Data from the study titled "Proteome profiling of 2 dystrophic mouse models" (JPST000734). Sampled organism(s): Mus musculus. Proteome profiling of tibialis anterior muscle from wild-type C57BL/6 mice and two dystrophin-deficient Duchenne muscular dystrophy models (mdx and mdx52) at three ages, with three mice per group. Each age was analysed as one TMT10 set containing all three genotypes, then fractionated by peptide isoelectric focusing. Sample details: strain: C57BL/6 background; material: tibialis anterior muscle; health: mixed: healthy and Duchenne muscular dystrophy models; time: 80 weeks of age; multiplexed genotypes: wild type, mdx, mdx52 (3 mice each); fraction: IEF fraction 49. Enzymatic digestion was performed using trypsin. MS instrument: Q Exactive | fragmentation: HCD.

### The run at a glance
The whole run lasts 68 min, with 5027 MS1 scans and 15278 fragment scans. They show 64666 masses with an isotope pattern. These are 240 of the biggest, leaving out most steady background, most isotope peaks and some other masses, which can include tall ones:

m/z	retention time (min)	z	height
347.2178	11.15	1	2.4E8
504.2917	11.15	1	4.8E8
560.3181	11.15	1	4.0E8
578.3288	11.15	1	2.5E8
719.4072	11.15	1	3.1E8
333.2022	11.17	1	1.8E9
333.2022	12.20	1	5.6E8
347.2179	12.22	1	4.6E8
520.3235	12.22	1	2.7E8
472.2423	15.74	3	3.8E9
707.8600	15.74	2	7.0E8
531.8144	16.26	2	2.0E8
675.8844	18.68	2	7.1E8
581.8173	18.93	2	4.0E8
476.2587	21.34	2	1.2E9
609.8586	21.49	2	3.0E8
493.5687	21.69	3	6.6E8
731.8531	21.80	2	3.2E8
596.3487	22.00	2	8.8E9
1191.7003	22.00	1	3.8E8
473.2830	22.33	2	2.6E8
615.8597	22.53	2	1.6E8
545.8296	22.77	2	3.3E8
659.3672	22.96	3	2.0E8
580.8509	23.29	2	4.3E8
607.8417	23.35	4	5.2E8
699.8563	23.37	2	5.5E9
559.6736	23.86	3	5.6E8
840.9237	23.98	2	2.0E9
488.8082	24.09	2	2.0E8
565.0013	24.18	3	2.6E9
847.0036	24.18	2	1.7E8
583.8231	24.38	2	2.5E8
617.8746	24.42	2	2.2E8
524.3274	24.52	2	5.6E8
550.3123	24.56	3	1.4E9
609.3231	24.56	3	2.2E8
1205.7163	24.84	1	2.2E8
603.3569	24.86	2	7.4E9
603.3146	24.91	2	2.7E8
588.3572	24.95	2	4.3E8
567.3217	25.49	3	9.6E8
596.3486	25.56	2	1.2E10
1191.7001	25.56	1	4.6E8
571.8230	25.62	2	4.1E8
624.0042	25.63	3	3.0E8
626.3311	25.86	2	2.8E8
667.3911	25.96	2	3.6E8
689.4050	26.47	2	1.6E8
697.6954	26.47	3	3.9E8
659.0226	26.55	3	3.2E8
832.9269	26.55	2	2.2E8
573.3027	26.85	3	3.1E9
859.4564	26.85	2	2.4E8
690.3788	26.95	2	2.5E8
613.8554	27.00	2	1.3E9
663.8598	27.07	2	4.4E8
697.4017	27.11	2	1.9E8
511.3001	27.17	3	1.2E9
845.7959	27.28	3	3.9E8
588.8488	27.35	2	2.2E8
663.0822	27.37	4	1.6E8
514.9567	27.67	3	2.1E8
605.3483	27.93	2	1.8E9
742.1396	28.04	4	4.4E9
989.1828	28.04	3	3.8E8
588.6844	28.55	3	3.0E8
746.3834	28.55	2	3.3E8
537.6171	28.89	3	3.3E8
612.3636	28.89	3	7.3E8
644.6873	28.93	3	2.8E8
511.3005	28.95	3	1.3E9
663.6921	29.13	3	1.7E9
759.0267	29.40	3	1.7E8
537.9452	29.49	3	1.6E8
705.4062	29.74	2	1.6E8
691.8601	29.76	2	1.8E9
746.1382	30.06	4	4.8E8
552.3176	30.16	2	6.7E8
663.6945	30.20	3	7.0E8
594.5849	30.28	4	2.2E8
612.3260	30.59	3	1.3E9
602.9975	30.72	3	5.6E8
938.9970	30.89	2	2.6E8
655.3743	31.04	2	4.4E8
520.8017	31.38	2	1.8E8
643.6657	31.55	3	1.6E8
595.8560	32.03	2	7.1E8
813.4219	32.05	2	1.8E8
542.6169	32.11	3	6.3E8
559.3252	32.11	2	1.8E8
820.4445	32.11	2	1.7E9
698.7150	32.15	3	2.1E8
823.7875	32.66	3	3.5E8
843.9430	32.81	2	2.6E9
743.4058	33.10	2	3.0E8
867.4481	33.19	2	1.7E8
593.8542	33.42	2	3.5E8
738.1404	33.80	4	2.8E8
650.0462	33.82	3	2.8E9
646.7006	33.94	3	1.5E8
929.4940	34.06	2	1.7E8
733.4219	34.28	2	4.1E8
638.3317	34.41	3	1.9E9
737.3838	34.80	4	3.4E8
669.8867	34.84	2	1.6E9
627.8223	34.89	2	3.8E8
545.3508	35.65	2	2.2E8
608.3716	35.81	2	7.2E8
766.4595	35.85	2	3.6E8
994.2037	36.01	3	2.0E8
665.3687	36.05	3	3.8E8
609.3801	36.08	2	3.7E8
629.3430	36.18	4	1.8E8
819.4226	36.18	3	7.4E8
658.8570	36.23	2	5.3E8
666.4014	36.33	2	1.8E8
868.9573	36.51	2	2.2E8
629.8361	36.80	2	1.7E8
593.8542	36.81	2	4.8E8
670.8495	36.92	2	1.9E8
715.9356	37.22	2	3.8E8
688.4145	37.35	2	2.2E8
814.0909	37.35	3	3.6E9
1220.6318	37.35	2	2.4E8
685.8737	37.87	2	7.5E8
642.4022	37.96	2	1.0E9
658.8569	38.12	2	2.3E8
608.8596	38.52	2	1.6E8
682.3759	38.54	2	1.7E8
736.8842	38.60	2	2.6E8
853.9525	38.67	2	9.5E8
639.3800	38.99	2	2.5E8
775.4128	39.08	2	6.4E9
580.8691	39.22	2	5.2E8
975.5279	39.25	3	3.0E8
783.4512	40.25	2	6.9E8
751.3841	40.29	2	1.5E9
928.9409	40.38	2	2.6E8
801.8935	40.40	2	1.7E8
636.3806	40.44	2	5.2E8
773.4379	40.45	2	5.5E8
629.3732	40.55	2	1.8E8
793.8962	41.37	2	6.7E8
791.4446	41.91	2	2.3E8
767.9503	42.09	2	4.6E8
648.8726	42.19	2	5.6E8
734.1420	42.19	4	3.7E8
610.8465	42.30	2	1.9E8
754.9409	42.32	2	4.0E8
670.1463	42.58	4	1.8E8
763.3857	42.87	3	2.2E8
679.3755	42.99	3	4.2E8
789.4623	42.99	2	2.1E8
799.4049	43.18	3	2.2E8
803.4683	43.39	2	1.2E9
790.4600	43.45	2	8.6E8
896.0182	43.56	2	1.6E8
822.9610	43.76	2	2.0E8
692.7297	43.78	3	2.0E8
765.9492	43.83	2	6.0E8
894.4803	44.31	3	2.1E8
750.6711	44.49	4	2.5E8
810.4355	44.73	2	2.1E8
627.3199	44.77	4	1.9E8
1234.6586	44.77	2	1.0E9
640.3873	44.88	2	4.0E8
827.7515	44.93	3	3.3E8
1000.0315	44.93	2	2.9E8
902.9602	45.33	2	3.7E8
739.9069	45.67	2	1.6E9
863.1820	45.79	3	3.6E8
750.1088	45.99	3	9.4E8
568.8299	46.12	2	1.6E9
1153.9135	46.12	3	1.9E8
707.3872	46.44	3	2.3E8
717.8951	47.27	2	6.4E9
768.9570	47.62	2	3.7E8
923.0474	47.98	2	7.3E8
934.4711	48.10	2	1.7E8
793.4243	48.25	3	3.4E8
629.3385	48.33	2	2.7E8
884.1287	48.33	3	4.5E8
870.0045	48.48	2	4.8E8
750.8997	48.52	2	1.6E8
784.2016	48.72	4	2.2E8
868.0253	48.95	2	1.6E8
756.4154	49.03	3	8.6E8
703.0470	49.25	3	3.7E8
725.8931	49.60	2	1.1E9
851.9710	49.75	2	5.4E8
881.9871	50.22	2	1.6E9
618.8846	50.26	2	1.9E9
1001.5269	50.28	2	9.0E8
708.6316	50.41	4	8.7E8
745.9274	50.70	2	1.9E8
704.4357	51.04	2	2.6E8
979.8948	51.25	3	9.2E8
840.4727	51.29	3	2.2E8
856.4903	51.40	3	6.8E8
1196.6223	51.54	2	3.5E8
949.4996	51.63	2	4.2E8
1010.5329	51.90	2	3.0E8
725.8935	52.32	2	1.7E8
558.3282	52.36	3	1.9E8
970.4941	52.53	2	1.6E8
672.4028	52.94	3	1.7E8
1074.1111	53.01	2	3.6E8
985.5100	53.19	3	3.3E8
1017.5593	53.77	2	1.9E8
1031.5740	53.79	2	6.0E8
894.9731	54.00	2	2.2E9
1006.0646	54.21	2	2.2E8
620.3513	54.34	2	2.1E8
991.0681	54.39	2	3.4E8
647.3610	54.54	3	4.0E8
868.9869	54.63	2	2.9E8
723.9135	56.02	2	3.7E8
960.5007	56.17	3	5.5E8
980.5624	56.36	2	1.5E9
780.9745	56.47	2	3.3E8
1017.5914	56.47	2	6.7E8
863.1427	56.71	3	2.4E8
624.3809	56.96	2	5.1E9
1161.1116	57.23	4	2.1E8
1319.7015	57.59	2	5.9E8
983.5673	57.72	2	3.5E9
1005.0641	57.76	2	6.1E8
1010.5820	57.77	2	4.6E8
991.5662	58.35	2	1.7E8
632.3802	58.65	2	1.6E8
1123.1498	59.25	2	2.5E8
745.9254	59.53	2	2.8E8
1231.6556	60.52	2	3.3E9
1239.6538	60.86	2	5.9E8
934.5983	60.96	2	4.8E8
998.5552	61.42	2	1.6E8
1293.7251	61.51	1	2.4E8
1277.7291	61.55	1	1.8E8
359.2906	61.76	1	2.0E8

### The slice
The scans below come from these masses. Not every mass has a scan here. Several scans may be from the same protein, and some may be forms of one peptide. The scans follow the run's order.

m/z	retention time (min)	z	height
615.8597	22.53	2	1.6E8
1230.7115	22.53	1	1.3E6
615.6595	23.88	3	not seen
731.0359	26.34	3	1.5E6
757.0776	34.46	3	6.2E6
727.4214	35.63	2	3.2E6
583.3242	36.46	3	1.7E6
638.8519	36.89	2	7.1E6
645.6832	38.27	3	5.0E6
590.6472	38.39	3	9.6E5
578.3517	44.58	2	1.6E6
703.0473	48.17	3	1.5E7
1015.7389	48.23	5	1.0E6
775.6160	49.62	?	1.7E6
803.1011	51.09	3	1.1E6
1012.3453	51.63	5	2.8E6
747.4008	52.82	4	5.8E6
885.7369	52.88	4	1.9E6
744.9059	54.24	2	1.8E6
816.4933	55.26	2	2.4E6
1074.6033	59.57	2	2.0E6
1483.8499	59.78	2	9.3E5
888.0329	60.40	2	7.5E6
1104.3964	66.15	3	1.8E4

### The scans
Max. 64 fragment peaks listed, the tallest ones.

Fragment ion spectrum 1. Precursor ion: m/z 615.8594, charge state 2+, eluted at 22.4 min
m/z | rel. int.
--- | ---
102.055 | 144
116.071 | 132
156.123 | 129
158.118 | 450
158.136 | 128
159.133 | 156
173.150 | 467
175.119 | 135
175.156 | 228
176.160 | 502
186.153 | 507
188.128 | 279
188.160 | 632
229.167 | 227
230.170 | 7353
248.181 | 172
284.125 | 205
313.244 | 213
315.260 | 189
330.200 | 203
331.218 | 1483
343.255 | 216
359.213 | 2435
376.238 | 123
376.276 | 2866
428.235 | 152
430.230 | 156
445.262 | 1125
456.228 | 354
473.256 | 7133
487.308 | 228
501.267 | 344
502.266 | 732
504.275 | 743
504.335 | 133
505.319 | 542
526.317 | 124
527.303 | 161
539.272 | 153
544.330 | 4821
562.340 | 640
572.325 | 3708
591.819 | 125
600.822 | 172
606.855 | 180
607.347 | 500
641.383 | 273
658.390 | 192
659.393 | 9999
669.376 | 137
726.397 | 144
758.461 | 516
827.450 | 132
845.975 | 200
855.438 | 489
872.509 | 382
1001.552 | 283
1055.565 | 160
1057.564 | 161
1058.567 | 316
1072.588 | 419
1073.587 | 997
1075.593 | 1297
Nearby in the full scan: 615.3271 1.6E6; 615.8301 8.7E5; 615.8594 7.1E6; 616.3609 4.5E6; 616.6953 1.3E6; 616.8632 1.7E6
Matched peaks: 376.276 y1 +K[+229.1629]; 505.319 y2 +E; 562.340 y3 +G; 659.393 y4 +P; 330.200 y4(2+); 758.461 y5 +V; 872.509 y6 +N; 359.213 b1 +[+229.1629]-E; 473.256 b2 +N; 572.325 b3 +V; 669.376 b4 +P; 726.397 b5 +G; 855.438 b6 +E; 487.308 y2-H2O; 641.383 y4-H2O; 456.228 b2-NH3; 331.218 a1; 445.262 a2; 544.330 a3; 827.450 a6; 606.855 parent-H2O(2+); 607.347 parent-NH3(2+); 284.125 int(PGE); 102.055 immonium E; 230.170 cleaved tag
Proposed sequence: [+229.1629]-ENVPGEK[+229.1629] (firm, 99%)
Source protein: SH3 domain-binding glutamic acid-rich protein (Sh3bgr, Q9WUZ7)

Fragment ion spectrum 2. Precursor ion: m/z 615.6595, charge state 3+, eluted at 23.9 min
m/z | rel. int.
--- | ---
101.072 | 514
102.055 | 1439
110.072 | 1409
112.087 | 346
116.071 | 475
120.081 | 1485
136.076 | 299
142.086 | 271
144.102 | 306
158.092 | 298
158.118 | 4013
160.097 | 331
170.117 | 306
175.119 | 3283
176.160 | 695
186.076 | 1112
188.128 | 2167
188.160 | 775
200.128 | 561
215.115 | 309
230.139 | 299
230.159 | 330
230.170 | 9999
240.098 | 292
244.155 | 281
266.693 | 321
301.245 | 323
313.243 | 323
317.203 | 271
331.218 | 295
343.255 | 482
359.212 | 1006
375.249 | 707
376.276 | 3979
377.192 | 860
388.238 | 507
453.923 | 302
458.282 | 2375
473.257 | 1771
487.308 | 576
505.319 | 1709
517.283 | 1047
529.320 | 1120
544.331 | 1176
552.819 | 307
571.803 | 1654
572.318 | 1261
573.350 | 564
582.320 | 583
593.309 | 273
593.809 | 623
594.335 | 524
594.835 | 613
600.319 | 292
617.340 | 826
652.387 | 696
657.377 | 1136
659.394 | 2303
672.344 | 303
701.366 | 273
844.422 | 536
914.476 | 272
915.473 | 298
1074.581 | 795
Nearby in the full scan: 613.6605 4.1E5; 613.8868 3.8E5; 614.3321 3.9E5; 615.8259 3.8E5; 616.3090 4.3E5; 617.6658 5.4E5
Matched peaks: 175.119 y1 +R; 331.218 y2 +R; 529.320 y4 +TP; 657.377 y5 +Q; 914.476 y8 +EAG; 571.803 y10(2+) +VE; 701.366 b5; 158.092 y1-NH3; 101.072 immonium Q; 102.055 immonium E; 112.087 immonium R-NH3; 230.170 cleaved tag; 915.473 y8 13C
Proposed sequence: [+229.1629]-GPTTDVEEAGQTPRR via the M+2 peak (tentative, 60%)
Source protein: Unconventional myosin-XVIIIa (Myo18a, A0A4Y5WWJ7), if the peptide is right

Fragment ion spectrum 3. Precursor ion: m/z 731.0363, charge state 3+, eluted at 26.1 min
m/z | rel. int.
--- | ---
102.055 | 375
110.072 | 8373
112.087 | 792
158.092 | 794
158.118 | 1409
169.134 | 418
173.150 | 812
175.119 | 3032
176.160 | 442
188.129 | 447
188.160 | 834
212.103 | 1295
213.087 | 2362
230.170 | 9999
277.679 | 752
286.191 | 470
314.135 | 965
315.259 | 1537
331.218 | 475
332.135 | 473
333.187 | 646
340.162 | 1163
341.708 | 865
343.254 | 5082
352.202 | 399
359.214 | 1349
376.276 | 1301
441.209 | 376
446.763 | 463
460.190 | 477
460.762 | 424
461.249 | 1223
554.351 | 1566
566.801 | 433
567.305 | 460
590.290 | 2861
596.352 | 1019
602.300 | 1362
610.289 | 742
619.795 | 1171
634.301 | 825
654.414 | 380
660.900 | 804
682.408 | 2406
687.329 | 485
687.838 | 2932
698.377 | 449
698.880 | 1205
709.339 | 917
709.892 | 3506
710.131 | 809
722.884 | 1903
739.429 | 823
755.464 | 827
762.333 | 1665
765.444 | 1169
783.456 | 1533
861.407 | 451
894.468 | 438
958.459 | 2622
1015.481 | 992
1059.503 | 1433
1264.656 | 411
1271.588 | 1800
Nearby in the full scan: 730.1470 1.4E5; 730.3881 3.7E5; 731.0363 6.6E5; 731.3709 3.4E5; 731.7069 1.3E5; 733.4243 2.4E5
Matched peaks: 175.119 y1 +R; 461.249 y4 +SQA; 590.290 y5 +E; 762.333 y7 +GD; 861.407 y8 +V; 958.459 y9 +P; 1059.503 y10 +T; 1271.588 y12 +PD; 343.254 b1 +[+229.1629]-L; 554.351 b3 +PN; 682.408 b4 +Q; 783.456 b5 +T; 460.762 b6(2+) +H; 566.801 b8(2+) +PD; 158.092 y1-NH3; 765.444 b5-H2O; 315.259 a1; 654.414 a4; 755.464 a5; 212.103 int(PN); 213.087 int(PD); 314.135 int(PDT); 340.162 int(PNQ); 441.209 int(PNQT); 102.055 immonium E; 110.072 immonium H; 112.087 immonium R-NH3; 230.170 cleaved tag; 567.305 b8(2+) 13C
Proposed sequence: [+229.1629]-LPNQTHPDTPVGDESQAR (firm, 99%)
Source protein: Serine--tRNA ligase, mitochondrial (Sars2, Q9JJL8)

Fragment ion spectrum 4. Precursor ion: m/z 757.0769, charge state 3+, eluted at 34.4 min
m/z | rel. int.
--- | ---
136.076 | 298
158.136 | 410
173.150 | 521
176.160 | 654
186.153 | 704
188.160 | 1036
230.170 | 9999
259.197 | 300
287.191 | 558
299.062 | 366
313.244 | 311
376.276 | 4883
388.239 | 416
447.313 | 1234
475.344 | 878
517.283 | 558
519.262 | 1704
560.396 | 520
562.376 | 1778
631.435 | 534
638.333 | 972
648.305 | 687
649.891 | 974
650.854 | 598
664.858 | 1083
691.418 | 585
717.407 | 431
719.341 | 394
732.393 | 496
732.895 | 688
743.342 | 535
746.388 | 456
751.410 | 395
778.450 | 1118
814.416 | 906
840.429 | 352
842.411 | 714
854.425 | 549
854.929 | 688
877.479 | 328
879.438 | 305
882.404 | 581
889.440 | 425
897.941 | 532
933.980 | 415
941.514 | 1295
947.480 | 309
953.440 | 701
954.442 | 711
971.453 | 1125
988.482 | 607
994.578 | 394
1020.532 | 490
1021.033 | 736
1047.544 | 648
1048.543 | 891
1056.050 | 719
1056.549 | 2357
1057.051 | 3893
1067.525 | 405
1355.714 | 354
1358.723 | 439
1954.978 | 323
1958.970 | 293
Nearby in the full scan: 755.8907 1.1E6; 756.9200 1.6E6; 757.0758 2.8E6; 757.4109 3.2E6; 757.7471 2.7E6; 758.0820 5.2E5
Matched peaks: 376.276 y1 +K[+229.1629]; 475.344 y2 +V; 562.376 y3 +S; 691.418 y4 +E; 778.450 y5 +S; 941.514 y6 +Y; 649.891 y7(2+) +K[+229.1629]; 287.191 b1 +[+229.1629]-G; 388.239 b2 +T; 517.283 b3 +E; 743.342 b5 +D[-18.0106]E; 842.411 b6 +V; 971.453 b7 +E; 664.858 b8(2+) +K[+229.1629]; 746.388 b9(2+) +Y; 854.425 b11(2+) +SE; 897.941 b12(2+) +S; 947.480 b13(2+) +V; 953.440 b7-H2O; 259.197 a1; 814.416 a6; 136.076 immonium Y; 230.170 cleaved tag; 854.929 b11(2+) 13C; 954.442 b7-H2O 13C
Proposed sequence: [+229.1629]-GTED[-18.0106]EVEK[+229.1629]YSESVK[+229.1629] (fair, 75%); else [+229.1629]-GTEDE[-18.0106]VEK[+229.1629]YSESVK[+229.1629] (speculative, 10%)
Source protein: Tropomyosin beta chain (Tpm2, P58774)

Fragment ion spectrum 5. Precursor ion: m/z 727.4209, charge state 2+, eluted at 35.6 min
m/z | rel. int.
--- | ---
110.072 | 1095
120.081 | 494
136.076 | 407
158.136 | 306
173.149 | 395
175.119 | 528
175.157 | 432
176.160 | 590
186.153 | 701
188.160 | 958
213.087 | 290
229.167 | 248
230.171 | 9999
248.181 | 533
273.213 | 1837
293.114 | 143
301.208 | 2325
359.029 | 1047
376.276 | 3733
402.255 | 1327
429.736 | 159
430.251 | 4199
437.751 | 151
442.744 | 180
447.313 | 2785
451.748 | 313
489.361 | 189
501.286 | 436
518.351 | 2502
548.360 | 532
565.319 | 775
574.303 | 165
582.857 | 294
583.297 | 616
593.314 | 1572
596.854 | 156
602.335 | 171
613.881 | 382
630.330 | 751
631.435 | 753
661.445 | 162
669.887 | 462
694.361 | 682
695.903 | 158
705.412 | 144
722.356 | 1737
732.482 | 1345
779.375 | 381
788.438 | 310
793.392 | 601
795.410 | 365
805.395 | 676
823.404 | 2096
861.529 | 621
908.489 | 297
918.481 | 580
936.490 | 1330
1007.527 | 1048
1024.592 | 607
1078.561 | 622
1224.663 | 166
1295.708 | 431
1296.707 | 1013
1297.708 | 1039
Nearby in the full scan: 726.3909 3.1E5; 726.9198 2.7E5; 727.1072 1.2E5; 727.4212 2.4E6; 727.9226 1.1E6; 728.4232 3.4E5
Matched peaks: 376.276 y1 +K[+229.1629]; 447.313 y2 +A; 548.360 y3 +T; 661.445 y4 +I; 1024.592 y7 +AEY; 301.208 b1 +[+229.1629]-A; 430.251 b2 +E; 501.286 b3 +A; 630.330 b4 +E; 793.392 b5 +Y; 1007.527 b7 +IT; 1078.561 b8 +A; 273.213 a1; 402.255 a2; 602.335 a4; 136.076 immonium Y; 230.171 cleaved tag
Proposed sequence: [+229.1629]-AEAEYITAK[+229.1629] (firm, 99%)
Source protein: RAB6-interacting golgin (Gorab, Q8BRM2)

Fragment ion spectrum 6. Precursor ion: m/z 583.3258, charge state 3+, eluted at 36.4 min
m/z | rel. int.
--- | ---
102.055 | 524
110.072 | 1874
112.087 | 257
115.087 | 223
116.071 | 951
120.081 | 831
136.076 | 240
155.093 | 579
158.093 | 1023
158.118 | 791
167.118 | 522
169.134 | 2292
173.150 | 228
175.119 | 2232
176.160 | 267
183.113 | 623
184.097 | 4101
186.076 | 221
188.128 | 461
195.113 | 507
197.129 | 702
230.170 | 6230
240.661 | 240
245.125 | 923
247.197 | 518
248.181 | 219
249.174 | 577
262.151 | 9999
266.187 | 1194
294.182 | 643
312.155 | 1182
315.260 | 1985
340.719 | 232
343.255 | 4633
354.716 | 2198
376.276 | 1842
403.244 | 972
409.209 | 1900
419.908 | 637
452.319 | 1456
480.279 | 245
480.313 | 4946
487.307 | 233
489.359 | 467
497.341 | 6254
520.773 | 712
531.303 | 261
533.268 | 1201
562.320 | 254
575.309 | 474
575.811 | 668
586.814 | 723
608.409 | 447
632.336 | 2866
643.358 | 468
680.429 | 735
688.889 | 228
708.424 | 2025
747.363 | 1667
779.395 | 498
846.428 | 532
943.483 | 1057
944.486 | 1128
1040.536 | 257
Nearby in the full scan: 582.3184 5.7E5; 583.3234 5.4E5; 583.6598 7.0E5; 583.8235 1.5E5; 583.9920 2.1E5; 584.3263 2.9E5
Matched peaks: 175.119 y1 +R; 262.151 y2 +S; 533.268 y5 +GVD; 632.336 y6 +V; 747.363 y7 +D; 846.428 y8 +V; 943.483 y9 +P; 1040.536 y10 +P; 520.773 y10(2+); 343.255 b1 +[+229.1629]-L; 480.313 b2 +H; 240.661 b2(2+); 708.424 b3 +K[+100.0160]; 354.716 b3(2+); 403.244 b4(2+) +P; 158.093 y1-NH3; 245.125 y2-NH3; 315.260 a1; 452.319 a2; 680.429 a3; 167.118 int(PP-CO); 169.134 int(PV-CO); 195.113 int(PP); 197.129 int(PV); 294.182 int(PPV); 312.155 int(PVD); 409.209 int(PPVD); 110.072 immonium H; 112.087 immonium R-NH3; 230.170 cleaved tag; 944.486 y9 13C
Proposed sequence: [+229.1629]-LHK[+100.0160]PPVDVGVDSR (good, 90%)
Source protein: Monocarboxylate transporter 4 (Slc16a3, P57787)

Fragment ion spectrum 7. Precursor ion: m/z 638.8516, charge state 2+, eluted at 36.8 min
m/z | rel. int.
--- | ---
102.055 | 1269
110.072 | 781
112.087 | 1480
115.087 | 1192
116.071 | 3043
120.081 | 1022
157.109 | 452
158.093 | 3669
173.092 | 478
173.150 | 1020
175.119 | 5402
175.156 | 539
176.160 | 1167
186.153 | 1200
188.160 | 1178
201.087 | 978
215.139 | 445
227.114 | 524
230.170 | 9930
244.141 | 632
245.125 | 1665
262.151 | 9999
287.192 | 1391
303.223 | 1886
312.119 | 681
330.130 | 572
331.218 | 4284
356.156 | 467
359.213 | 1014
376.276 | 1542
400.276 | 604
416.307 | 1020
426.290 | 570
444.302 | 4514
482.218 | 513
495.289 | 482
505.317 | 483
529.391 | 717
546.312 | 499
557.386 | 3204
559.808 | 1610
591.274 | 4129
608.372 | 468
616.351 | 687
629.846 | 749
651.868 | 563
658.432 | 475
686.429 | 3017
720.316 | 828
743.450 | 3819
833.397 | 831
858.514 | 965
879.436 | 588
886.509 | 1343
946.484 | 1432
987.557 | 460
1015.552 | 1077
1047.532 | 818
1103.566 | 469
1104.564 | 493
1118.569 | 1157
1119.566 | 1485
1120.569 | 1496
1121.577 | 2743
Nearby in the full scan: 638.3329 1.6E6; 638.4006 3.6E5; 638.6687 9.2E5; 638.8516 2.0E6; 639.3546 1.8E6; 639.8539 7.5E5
Matched peaks: 175.119 y1 +R; 262.151 y2 +S; 591.274 y5 +GE[+14.0157]E; 720.316 y6 +E; 833.397 y7 +L; 946.484 y8 +L; 331.218 b1 +[+229.1629]-T; 444.302 b2 +L; 557.386 b3 +L; 686.429 b4 +E; 743.450 b5 +G; 886.509 b6 +E[+14.0157]; 1015.552 b7 +E; 157.109 y1-H2O; 158.093 y1-NH3; 244.141 y2-H2O; 245.125 y2-NH3; 426.290 b2-H2O; 303.223 a1; 416.307 a2; 529.391 a3; 658.432 a4; 858.514 a6; 987.557 a7; 629.846 parent-H2O(2+); 173.092 int(GE[+14.0157]-CO); 201.087 int(GE[+14.0157]); 312.119 int(EGE[+14.0157]-H2O); 330.130 int(EGE[+14.0157]); 102.055 immonium E; 112.087 immonium R-NH3; 230.170 cleaved tag
Proposed sequence: [+229.1629]-TLLEGE[+14.0157]ESR (good, 85%)
Source protein: Keratin, type II cytoskeletal 1 (KRT1, P04264, Homo sapiens) (or a close relative), a common contaminant

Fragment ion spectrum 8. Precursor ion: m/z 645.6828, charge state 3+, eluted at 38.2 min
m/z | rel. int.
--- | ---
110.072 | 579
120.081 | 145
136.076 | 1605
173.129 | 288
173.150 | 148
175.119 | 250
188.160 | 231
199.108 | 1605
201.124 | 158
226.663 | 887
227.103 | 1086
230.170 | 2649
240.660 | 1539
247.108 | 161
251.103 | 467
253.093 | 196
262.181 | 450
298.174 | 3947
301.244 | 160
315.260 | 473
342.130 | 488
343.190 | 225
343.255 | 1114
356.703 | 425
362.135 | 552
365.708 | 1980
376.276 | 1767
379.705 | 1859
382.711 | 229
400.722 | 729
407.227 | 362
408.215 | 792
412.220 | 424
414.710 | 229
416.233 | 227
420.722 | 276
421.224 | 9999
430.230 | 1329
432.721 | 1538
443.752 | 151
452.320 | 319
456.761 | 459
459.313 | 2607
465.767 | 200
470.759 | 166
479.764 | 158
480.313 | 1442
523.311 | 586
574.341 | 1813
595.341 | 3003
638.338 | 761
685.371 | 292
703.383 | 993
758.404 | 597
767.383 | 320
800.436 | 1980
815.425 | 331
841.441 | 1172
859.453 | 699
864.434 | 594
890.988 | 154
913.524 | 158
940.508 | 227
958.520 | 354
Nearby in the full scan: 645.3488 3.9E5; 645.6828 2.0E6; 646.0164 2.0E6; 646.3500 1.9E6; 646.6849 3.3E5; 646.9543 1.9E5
Matched peaks: 376.276 y1 +K[+229.1629]; 523.311 y2 +M[+15.9949]; 638.338 y3 +D; 767.383 y4 +E; 864.434 y5 +P; 432.721 y5(2+); 343.255 b1 +[+229.1629]-L; 480.313 b2 +H; 240.660 b2(2+); 595.341 b3 +D; 298.174 b3(2+); 758.404 b4 +Y; 379.705 b4(2+); 859.453 b5 +T; 430.230 b5(2+); 958.520 b6 +V; 479.764 b6(2+); 459.313 y2-CH4SO; 574.341 y3-CH4SO; 703.383 y4-CH4SO; 800.436 y5-CH4SO; 400.722 y5-CH4SO(2+); 913.524 y6-CH4SO; 841.441 b5-H2O; 421.224 b5-H2O(2+); 940.508 b6-H2O; 470.759 b6-H2O(2+); 315.260 a1; 452.320 a2; 173.129 int(TV-CO); 199.108 int(PE-CO); 201.124 int(TV); 227.103 int(PE); 253.093 int(HD); 342.130 int(PED); 110.072 immonium H; 136.076 immonium Y; 230.170 cleaved tag
Proposed sequence: [+229.1629]-LHDYTVLPEDM[+15.9949]K[+229.1629] (firm, 99%)
Source protein: Nebulin-related-anchoring protein (Nrap, Q80XB4)

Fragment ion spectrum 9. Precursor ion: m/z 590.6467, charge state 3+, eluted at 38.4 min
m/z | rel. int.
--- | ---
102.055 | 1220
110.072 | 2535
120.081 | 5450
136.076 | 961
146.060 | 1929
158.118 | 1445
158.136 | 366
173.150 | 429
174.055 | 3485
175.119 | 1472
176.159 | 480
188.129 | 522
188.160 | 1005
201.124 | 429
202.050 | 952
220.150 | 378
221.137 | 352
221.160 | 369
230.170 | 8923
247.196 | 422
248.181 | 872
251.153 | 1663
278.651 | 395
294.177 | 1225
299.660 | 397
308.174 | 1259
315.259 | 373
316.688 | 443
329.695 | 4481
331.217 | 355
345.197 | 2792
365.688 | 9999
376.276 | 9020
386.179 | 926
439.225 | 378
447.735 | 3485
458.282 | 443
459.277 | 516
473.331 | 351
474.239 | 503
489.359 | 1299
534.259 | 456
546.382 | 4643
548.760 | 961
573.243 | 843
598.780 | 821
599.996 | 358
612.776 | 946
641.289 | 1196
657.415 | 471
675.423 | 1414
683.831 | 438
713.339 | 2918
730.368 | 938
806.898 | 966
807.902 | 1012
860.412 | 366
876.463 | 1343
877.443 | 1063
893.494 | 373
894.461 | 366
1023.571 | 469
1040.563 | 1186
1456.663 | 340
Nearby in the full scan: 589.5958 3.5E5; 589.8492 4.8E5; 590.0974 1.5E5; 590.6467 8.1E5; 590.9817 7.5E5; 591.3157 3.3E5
Matched peaks: 376.276 y1 +K[+229.1629]; 489.359 y2 +I; 546.382 y3 +G; 675.423 y4 +E; 893.494 y5 +W[+31.9898]; 1040.563 y6 +F; 345.197 b1 +[+229.1629]-D; 251.153 b2(2+) +R; 308.174 b3(2+) +N; 730.368 b4 +D; 365.688 b4(2+); 877.443 b5 +F; 439.225 b5(2+); 612.776 b7(2+) +W[+31.9898]E; 641.289 b8(2+) +G; 657.415 y4-H2O; 876.463 y5-NH3; 299.660 b3-NH3(2+); 713.339 b4-NH3; 860.412 b5-NH3; 386.179 int(RND); 102.055 immonium E; 120.081 immonium F; 230.170 cleaved tag
Proposed sequence: [+229.1629]-DRNDFW[+31.9898]EGIK[+229.1629] (good, 90%)
Source protein: WD repeat-containing protein 44 (Wdr44, Q6NVE8)

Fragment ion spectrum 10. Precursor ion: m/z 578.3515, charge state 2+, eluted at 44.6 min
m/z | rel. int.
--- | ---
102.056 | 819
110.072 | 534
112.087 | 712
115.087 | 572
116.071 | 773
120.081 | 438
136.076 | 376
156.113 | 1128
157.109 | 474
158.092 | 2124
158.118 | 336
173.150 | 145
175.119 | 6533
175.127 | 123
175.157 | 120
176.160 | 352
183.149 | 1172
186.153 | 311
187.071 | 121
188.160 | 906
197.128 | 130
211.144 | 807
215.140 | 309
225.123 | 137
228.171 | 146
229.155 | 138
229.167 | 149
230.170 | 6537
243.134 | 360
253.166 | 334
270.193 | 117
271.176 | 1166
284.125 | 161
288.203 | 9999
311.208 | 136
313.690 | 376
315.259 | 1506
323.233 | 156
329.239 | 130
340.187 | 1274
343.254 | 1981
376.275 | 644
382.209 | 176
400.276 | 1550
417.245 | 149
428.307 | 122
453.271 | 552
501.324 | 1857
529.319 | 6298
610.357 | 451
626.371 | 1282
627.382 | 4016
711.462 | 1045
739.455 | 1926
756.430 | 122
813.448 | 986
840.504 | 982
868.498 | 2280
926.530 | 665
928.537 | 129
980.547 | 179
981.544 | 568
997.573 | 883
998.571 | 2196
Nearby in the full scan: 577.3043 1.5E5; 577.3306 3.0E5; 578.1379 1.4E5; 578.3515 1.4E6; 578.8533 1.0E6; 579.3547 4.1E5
Matched peaks: 175.119 y1 +R; 288.203 y2 +L; 417.245 y3 +E; 627.382 y5 +PL; 756.430 y6 +E; 813.448 y7 +G; 343.254 b1 +[+229.1629]-L; 400.276 b2 +G; 529.319 b3 +E; 626.371 b4 +P; 739.455 b5 +L; 868.498 b6 +E; 157.109 y1-H2O; 158.092 y1-NH3; 270.193 y2-H2O; 271.176 y2-NH3; 610.357 y5-NH3; 315.259 a1; 501.324 a3; 711.462 a5; 840.504 a6; 183.149 int(PL-CO); 187.071 int(GE); 211.144 int(PL); 215.140 int(LE-CO); 225.123 int(LE-H2O); 243.134 int(LE); 284.125 int(GEP); 340.187 int(EPL); 453.271 int(PLEL); 102.056 immonium E; 112.087 immonium R-NH3; 230.170 cleaved tag
Proposed sequence: [+229.1629]-LGEPLELR (firm, 99%)
Source protein: Macrophage-expressed gene 1 protein (Mpeg1, A1L314)

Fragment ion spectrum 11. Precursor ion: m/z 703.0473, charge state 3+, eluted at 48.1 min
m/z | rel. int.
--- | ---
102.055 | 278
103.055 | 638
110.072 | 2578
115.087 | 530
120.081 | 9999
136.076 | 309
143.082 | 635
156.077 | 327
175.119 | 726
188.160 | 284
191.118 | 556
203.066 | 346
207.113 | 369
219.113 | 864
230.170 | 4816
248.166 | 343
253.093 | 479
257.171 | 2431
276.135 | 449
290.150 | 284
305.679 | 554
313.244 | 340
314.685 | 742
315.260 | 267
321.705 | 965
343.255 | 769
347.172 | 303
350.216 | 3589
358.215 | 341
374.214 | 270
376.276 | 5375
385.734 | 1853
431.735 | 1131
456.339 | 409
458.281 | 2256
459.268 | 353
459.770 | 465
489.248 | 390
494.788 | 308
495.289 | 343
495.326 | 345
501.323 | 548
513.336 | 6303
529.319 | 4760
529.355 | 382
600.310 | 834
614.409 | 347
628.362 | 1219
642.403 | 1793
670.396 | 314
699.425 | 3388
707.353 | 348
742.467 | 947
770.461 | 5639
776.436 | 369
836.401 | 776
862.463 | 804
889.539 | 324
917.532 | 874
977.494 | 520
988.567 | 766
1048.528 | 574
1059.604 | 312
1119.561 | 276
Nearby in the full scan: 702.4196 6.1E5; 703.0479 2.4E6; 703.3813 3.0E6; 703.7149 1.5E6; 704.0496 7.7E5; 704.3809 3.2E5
Matched peaks: 376.276 y1 +K[+229.1629]; 513.336 y2 +H; 257.171 y2(2+); 628.362 y3 +D; 314.685 y3(2+); 862.463 y5 +SF; 431.735 y5(2+); 977.494 y6 +D; 489.248 y6(2+); 1048.528 y7 +A; 1119.561 y8 +A; 458.281 b1 +[+229.1629]-K[+100.0160]; 529.319 b2 +A; 642.403 b3 +I; 321.705 b3(2+); 699.425 b4 +G; 350.216 b4(2+); 770.461 b5 +A; 385.734 b5(2+); 917.532 b6 +F; 459.268 b6(2+); 988.567 b7 +A; 494.788 b7(2+); 1059.604 b8 +A; 495.326 y2-H2O; 305.679 y3-H2O(2+); 501.323 a2; 614.409 a3; 742.467 a5; 889.539 a6; 115.087 int(AA-CO); 143.082 int(AA); 191.118 int(AF-CO); 203.066 int(DS); 219.113 int(AF); 253.093 int(DH); 276.135 int(GAF); 290.150 int(AFA); 347.172 int(GAFA); 110.072 immonium H; 120.081 immonium F; 230.170 cleaved tag; 495.289 b7(2+) 13C
Proposed sequence: [+229.1629]-K[+100.0160]AIGAFAAADSFDHK[+229.1629] (good, 90%)
Source protein: Parvalbumin alpha (Pvalb, P32848)

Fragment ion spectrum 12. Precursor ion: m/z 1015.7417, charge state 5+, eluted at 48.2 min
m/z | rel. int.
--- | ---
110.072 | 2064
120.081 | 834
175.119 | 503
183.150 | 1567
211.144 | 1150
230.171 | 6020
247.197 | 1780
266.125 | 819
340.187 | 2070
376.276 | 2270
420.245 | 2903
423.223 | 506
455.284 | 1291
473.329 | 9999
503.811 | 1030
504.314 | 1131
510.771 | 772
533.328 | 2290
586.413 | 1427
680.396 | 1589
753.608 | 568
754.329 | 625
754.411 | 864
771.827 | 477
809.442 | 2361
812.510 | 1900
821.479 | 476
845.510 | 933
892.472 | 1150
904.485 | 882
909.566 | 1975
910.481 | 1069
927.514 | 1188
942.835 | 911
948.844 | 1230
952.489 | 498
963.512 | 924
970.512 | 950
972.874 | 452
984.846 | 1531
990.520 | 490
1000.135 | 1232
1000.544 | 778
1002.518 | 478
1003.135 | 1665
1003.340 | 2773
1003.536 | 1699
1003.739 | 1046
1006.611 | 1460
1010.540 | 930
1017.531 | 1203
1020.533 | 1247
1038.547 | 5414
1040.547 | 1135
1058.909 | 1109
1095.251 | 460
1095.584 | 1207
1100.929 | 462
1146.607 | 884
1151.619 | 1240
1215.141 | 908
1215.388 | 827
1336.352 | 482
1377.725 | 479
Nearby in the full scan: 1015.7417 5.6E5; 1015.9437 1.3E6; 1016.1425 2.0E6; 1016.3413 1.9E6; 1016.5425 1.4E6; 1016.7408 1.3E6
Matched peaks: 376.276 y1 +K[+229.1629]; 473.329 y2 +P; 586.413 y3 +L; 812.510 y5 +PE; 909.566 y6 +P; 455.284 y6(2+); 1006.611 y7 +P; 503.811 y7(2+); 1151.619 y18(2+); 1100.929 y24(3+); 1146.607 y25(3+) +H; 420.245 b1 +[+229.1629]-W[+3.9949]; 533.328 b2 +L; 680.396 b3 +F; 809.442 b4 +E; 910.481 b5 +T; 1038.547 b6 +Q; 1377.725 b9 +PLE; 892.472 b5-H2O; 1020.533 b6-H2O; 183.150 int(PL-CO); 211.144 int(PL); 266.125 int(HQ); 340.187 int(PLE); 110.072 immonium H; 120.081 immonium F; 230.171 cleaved tag; 504.314 y7(2+) 13C
Proposed sequence: [+229.1629]-W[+3.9949]LFETQPLEM[+15.9949]IHQQEQQK[+229.1629]PEEEEGK[+229.1629]GPGGPPPELPK[+229.1629] (speculative, 20%); else [+229.1629]-W[+3.9949]LFETQPLEMIHQQEQQK[+229.1629]PEEEEGK[+229.1629]GP[+15.9949]GGPPPELPK[+229.1629] (speculative, 15%)
Source protein: Xin actin-binding repeat-containing protein 1 (Xirp1, O70373), if the peptide is right

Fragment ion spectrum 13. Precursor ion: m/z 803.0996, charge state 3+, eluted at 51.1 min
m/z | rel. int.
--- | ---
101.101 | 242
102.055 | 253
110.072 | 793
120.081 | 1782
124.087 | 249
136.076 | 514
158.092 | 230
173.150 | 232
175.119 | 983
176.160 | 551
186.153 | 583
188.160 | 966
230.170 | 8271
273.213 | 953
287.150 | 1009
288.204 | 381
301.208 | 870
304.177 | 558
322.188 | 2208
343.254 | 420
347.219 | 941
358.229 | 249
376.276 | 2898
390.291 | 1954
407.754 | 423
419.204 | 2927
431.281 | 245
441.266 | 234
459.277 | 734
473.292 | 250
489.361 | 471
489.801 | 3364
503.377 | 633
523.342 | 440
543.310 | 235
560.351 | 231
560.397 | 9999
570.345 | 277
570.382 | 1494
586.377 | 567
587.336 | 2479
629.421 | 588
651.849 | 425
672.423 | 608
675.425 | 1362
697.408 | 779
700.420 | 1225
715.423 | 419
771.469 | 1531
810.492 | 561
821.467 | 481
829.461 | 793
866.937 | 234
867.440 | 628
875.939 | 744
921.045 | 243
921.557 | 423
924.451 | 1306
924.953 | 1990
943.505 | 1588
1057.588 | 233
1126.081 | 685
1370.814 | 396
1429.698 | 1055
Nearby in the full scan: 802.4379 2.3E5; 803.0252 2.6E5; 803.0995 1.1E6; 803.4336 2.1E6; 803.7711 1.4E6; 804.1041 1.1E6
Matched peaks: no assignments
Proposed sequence: no reliable match

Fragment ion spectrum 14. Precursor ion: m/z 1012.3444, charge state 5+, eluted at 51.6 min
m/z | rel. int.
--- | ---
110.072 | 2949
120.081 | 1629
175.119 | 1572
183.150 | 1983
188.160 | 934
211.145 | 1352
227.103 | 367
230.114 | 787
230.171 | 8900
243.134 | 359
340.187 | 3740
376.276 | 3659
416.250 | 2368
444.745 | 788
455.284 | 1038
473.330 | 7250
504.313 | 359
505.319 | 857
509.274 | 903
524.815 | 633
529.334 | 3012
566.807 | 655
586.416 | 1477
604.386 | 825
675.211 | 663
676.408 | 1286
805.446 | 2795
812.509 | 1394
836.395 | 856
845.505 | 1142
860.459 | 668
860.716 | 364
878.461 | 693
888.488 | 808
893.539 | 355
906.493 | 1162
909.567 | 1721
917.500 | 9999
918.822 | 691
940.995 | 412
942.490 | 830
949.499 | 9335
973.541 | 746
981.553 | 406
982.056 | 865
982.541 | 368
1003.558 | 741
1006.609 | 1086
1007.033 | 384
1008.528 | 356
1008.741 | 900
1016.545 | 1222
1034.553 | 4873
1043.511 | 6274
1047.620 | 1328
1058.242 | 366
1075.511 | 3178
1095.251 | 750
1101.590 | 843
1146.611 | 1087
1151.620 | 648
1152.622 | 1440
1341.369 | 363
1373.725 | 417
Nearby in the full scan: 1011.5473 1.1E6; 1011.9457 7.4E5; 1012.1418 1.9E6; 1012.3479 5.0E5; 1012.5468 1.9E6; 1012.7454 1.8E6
Matched peaks: 376.276 y1 +K[+229.1629]; 473.330 y2 +P; 586.416 y3 +L; 812.509 y5 +PE; 909.567 y6 +P; 455.284 y6(2+); 1006.609 y7 +P; 1151.620 y18(2+); 1058.242 y23(3+); 1146.611 y25(3+) +HQ; 416.250 b1 +[+229.1629]-W; 529.334 b2 +L; 676.408 b3 +F; 805.446 b4 +E; 906.493 b5 +T; 1034.553 b6 +Q; 1373.725 b9 +PLE; 888.488 b5-H2O; 1016.545 b6-H2O; 340.187 int(PLE); 110.072 immonium H; 120.081 immonium F; 230.171 cleaved tag
Proposed sequence: [+229.1629]-WLFETQPLEMIHQQEQQK[+229.1629]PEEEEGK[+229.1629]GPGGPPPELPK[+229.1629] via the M+3 peak (good, 85%)
Source protein: Xin actin-binding repeat-containing protein 1 (Xirp1, O70373)

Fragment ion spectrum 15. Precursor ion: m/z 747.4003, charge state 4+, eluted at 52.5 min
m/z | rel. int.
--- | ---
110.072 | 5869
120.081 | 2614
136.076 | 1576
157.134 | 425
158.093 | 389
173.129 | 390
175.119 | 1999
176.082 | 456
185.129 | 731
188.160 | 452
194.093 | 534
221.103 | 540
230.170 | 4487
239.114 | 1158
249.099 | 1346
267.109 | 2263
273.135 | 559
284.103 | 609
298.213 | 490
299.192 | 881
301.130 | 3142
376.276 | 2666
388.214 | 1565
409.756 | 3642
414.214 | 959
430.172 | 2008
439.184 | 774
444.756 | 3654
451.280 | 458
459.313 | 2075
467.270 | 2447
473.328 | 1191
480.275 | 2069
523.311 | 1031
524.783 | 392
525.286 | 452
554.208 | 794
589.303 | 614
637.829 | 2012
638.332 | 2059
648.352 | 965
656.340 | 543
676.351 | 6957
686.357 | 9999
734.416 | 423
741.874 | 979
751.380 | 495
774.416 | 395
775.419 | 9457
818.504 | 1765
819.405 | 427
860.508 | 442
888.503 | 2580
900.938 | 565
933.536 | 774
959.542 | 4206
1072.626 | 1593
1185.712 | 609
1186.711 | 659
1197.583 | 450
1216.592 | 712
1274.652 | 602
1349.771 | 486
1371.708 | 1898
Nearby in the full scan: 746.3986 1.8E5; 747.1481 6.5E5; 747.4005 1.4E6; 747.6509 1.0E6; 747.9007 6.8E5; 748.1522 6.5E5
Matched peaks: no assignments
Proposed sequence: not identified

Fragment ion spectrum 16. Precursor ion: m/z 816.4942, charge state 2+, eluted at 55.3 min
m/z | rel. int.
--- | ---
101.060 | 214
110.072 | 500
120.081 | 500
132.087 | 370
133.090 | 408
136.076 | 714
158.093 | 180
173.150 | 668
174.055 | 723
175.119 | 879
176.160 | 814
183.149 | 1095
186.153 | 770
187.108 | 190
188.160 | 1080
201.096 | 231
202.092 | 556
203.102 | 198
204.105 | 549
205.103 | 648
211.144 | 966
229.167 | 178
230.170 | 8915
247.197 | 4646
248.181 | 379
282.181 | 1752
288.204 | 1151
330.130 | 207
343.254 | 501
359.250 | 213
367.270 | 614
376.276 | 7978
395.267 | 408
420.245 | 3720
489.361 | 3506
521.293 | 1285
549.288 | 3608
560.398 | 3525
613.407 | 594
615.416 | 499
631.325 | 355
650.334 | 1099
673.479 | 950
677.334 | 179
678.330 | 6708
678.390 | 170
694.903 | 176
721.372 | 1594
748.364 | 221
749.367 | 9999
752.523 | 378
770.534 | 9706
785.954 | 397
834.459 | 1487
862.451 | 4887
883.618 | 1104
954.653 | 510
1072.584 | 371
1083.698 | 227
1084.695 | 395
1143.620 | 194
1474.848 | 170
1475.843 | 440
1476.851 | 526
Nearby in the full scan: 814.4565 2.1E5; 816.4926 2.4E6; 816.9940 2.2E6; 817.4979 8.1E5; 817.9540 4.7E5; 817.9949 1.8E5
Matched peaks: 376.276 y1 +K[+229.1629]; 489.361 y2 +L; 560.398 y3 +A; 673.479 y4 +L; 770.534 y5 +P; 883.618 y6 +I; 954.653 y7 +A; 1083.698 y8 +E; 420.245 b1 +[+229.1629]-W[+3.9949]; 549.288 b2 +E; 678.330 b3 +E; 749.367 b4 +A; 862.451 b5 +I; 1072.584 b7 +PL; 1143.620 b8 +A; 359.250 y1-NH3; 521.293 a2; 650.334 a3; 721.372 a4; 834.459 a5; 183.149 int(IP-CO); 211.144 int(IP); 282.181 int(AIP); 330.130 int(EEA); 395.267 int(AIPL); 230.170 cleaved tag
Proposed sequence: [+229.1629]-W[+3.9949]EEAIPLALK[+229.1629] (good, 90%)
Source protein: Leukotriene A-4 hydrolase (Lta4h, P24527)

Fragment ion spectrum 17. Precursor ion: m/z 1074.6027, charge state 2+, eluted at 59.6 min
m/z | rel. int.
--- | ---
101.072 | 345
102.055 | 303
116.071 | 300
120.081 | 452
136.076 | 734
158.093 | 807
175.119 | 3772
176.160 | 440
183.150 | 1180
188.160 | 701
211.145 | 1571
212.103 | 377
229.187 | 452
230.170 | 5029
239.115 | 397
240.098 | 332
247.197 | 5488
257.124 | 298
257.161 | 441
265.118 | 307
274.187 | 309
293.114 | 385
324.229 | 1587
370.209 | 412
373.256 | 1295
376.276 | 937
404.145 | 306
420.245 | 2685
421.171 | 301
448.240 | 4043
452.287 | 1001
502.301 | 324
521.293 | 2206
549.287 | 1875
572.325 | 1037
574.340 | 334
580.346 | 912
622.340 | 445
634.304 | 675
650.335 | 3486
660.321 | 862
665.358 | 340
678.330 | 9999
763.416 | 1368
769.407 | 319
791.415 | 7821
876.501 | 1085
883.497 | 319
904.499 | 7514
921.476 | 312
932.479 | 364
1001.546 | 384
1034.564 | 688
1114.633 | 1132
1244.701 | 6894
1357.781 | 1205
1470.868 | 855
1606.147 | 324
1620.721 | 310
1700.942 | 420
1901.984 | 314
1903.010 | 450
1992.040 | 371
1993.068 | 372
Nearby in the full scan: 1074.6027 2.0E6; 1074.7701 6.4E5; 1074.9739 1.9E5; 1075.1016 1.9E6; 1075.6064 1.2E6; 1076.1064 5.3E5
Matched peaks: 175.119 y1 +R; 274.187 y2 +V; 373.256 y3 +V; 502.301 y4 +E; 665.358 y5 +Y; 921.476 y7 +QQ; 1034.564 y8 +I; 1244.701 y10 +PL; 1357.781 y11 +L; 1470.868 y12 +L; 448.240 b1 +[+229.1629]-W[+31.9898]; 549.287 b2 +T; 678.330 b3 +E; 791.415 b4 +L; 904.499 b5 +L; 1001.546 b6 +P; 1114.633 b7 +L; 158.093 y1-NH3; 257.161 y2-NH3; 660.321 b3-H2O; 420.245 a1; 521.293 a2; 650.335 a3; 763.416 a4; 876.501 a5; 183.150 int(LP-CO); 211.145 int(LP); 257.124 int(QQ); 265.118 int(YE-CO); 293.114 int(YE); 324.229 int(LLP); 370.209 int(IQQ); 421.171 int(QYE); 452.287 int(PLIQ); 580.346 int(PLIQQ); 101.072 immonium Q; 102.055 immonium E; 136.076 immonium Y; 230.170 cleaved tag
Proposed sequence: [+229.1629]-W[+31.9898]TELLPLIQQYEVVR (good, 90%)
Source protein: Ribonuclease inhibitor (Rnh1, Q91VI7)

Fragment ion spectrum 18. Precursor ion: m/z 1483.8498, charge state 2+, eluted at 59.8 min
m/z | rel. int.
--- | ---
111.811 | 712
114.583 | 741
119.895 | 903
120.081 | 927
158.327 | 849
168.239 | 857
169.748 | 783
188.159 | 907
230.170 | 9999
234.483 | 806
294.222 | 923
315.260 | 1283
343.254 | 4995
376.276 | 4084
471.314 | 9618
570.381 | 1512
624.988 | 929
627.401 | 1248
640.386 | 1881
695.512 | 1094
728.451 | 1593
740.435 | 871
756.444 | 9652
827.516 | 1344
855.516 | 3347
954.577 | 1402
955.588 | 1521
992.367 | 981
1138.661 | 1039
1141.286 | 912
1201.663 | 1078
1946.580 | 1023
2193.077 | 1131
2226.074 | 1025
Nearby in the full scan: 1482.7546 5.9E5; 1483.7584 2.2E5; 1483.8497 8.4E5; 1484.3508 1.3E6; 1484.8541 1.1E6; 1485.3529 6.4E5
Matched peaks: 376.276 y1 +K[+229.1629]; 640.386 y3 +TY; 343.254 b1 +[+229.1629]-L; 471.314 b2 +Q; 570.381 b3 +V; 627.401 b4 +G; 756.444 b5 +E; 855.516 b6 +V; 954.577 b7 +V; 1138.661 b9-H2O; 315.260 a1; 728.451 a5; 827.516 a6; 120.081 immonium F; 230.170 cleaved tag; 955.588 b7 13C
Proposed sequence: [+229.1629]-LQVGEVVTTIPTIGFNVETVTYK[+229.1629] (good, 90%)
Source protein: ADP-ribosylation factor-like protein 1 (Arl1, P61211)

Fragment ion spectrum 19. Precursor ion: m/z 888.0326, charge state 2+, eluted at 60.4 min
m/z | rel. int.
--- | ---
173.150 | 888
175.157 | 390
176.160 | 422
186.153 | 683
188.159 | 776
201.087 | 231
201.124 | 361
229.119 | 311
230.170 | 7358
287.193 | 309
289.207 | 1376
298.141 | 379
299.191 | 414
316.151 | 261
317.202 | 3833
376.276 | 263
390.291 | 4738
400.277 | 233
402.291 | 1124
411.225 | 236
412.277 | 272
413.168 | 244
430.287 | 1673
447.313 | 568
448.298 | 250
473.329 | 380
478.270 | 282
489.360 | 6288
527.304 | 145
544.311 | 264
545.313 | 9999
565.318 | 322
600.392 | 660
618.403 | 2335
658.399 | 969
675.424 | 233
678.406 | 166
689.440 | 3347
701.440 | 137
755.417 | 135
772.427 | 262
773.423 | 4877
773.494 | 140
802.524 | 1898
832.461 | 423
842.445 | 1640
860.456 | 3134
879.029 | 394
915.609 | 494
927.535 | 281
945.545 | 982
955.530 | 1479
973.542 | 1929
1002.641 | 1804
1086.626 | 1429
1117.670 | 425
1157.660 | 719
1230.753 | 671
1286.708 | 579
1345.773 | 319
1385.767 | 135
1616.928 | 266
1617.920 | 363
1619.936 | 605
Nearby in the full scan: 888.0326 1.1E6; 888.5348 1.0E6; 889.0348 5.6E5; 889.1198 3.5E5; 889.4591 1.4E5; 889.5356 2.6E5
Matched peaks: no assignments
Proposed sequence: unknown

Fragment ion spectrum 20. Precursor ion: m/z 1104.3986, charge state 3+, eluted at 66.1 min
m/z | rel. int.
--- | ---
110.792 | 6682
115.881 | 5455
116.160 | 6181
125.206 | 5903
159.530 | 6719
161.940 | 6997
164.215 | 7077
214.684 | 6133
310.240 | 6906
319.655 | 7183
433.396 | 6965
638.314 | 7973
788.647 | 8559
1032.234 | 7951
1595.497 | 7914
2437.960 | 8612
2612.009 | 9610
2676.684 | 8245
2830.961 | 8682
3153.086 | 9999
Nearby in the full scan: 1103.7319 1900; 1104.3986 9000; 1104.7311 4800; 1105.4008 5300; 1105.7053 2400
Matched peaks: no assignments
Proposed sequence: none found

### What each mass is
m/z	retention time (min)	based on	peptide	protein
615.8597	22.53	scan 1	[+229.1629]-ENVPGEK[+229.1629]	Sh3bgr
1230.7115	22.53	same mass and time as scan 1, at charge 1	[+229.1629]-ENVPGEK[+229.1629]	Sh3bgr
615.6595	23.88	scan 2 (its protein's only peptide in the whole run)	[+229.1629]-GPTTDVEEAGQTPRR via the M+2 peak (uncertain)	Myo18a, if the peptide is right (rests on one peptide)
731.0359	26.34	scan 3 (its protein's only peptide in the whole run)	[+229.1629]-LPNQTHPDTPVGDESQAR	Sars2 (rests on one peptide)
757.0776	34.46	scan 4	[+229.1629]-GTED[-18.0106]EVEK[+229.1629]YSESVK[+229.1629] (site uncertain)	Tpm2
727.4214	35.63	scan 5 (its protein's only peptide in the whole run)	[+229.1629]-AEAEYITAK[+229.1629]	Gorab (rests on one peptide)
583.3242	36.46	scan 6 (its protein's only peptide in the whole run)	[+229.1629]-LHK[+100.0160]PPVDVGVDSR	Slc16a3 (rests on one peptide)
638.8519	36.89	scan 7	[+229.1629]-TLLEGE[+14.0157]ESR	KRT1 of Homo sapiens (or a close relative), a contaminant
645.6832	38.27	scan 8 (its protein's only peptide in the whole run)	[+229.1629]-LHDYTVLPEDM[+15.9949]K[+229.1629]	Nrap (rests on one peptide)
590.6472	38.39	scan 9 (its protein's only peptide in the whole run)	[+229.1629]-DRNDFW[+31.9898]EGIK[+229.1629]	Wdr44 (rests on one peptide)
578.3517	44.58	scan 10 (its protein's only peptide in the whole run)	[+229.1629]-LGEPLELR	Mpeg1 (rests on one peptide)
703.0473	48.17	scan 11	[+229.1629]-K[+100.0160]AIGAFAAADSFDHK[+229.1629]	Pvalb
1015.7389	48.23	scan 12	[+229.1629]-W[+3.9949]LFETQPLEM[+15.9949]IHQQEQQK[+229.1629]PEEEEGK[+229.1629]GPGGPPPELPK[+229.1629] (only a guess)	Xirp1, if the peptide is right
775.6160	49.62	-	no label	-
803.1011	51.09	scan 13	no label	-
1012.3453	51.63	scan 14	[+229.1629]-WLFETQPLEMIHQQEQQK[+229.1629]PEEEEGK[+229.1629]GPGGPPPELPK[+229.1629] via the M+3 peak	Xirp1
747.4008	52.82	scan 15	no label	-
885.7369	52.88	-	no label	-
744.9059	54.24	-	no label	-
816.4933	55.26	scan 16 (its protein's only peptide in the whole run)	[+229.1629]-W[+3.9949]EEAIPLALK[+229.1629]	Lta4h (rests on one peptide)
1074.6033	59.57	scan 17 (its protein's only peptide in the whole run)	[+229.1629]-W[+31.9898]TELLPLIQQYEVVR	Rnh1 (rests on one peptide)
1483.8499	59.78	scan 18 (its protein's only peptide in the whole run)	[+229.1629]-LQVGEVVTTIPTIGFNVETVTYK[+229.1629]	Arl1 (rests on one peptide)
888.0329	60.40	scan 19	no label	-
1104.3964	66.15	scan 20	no label	-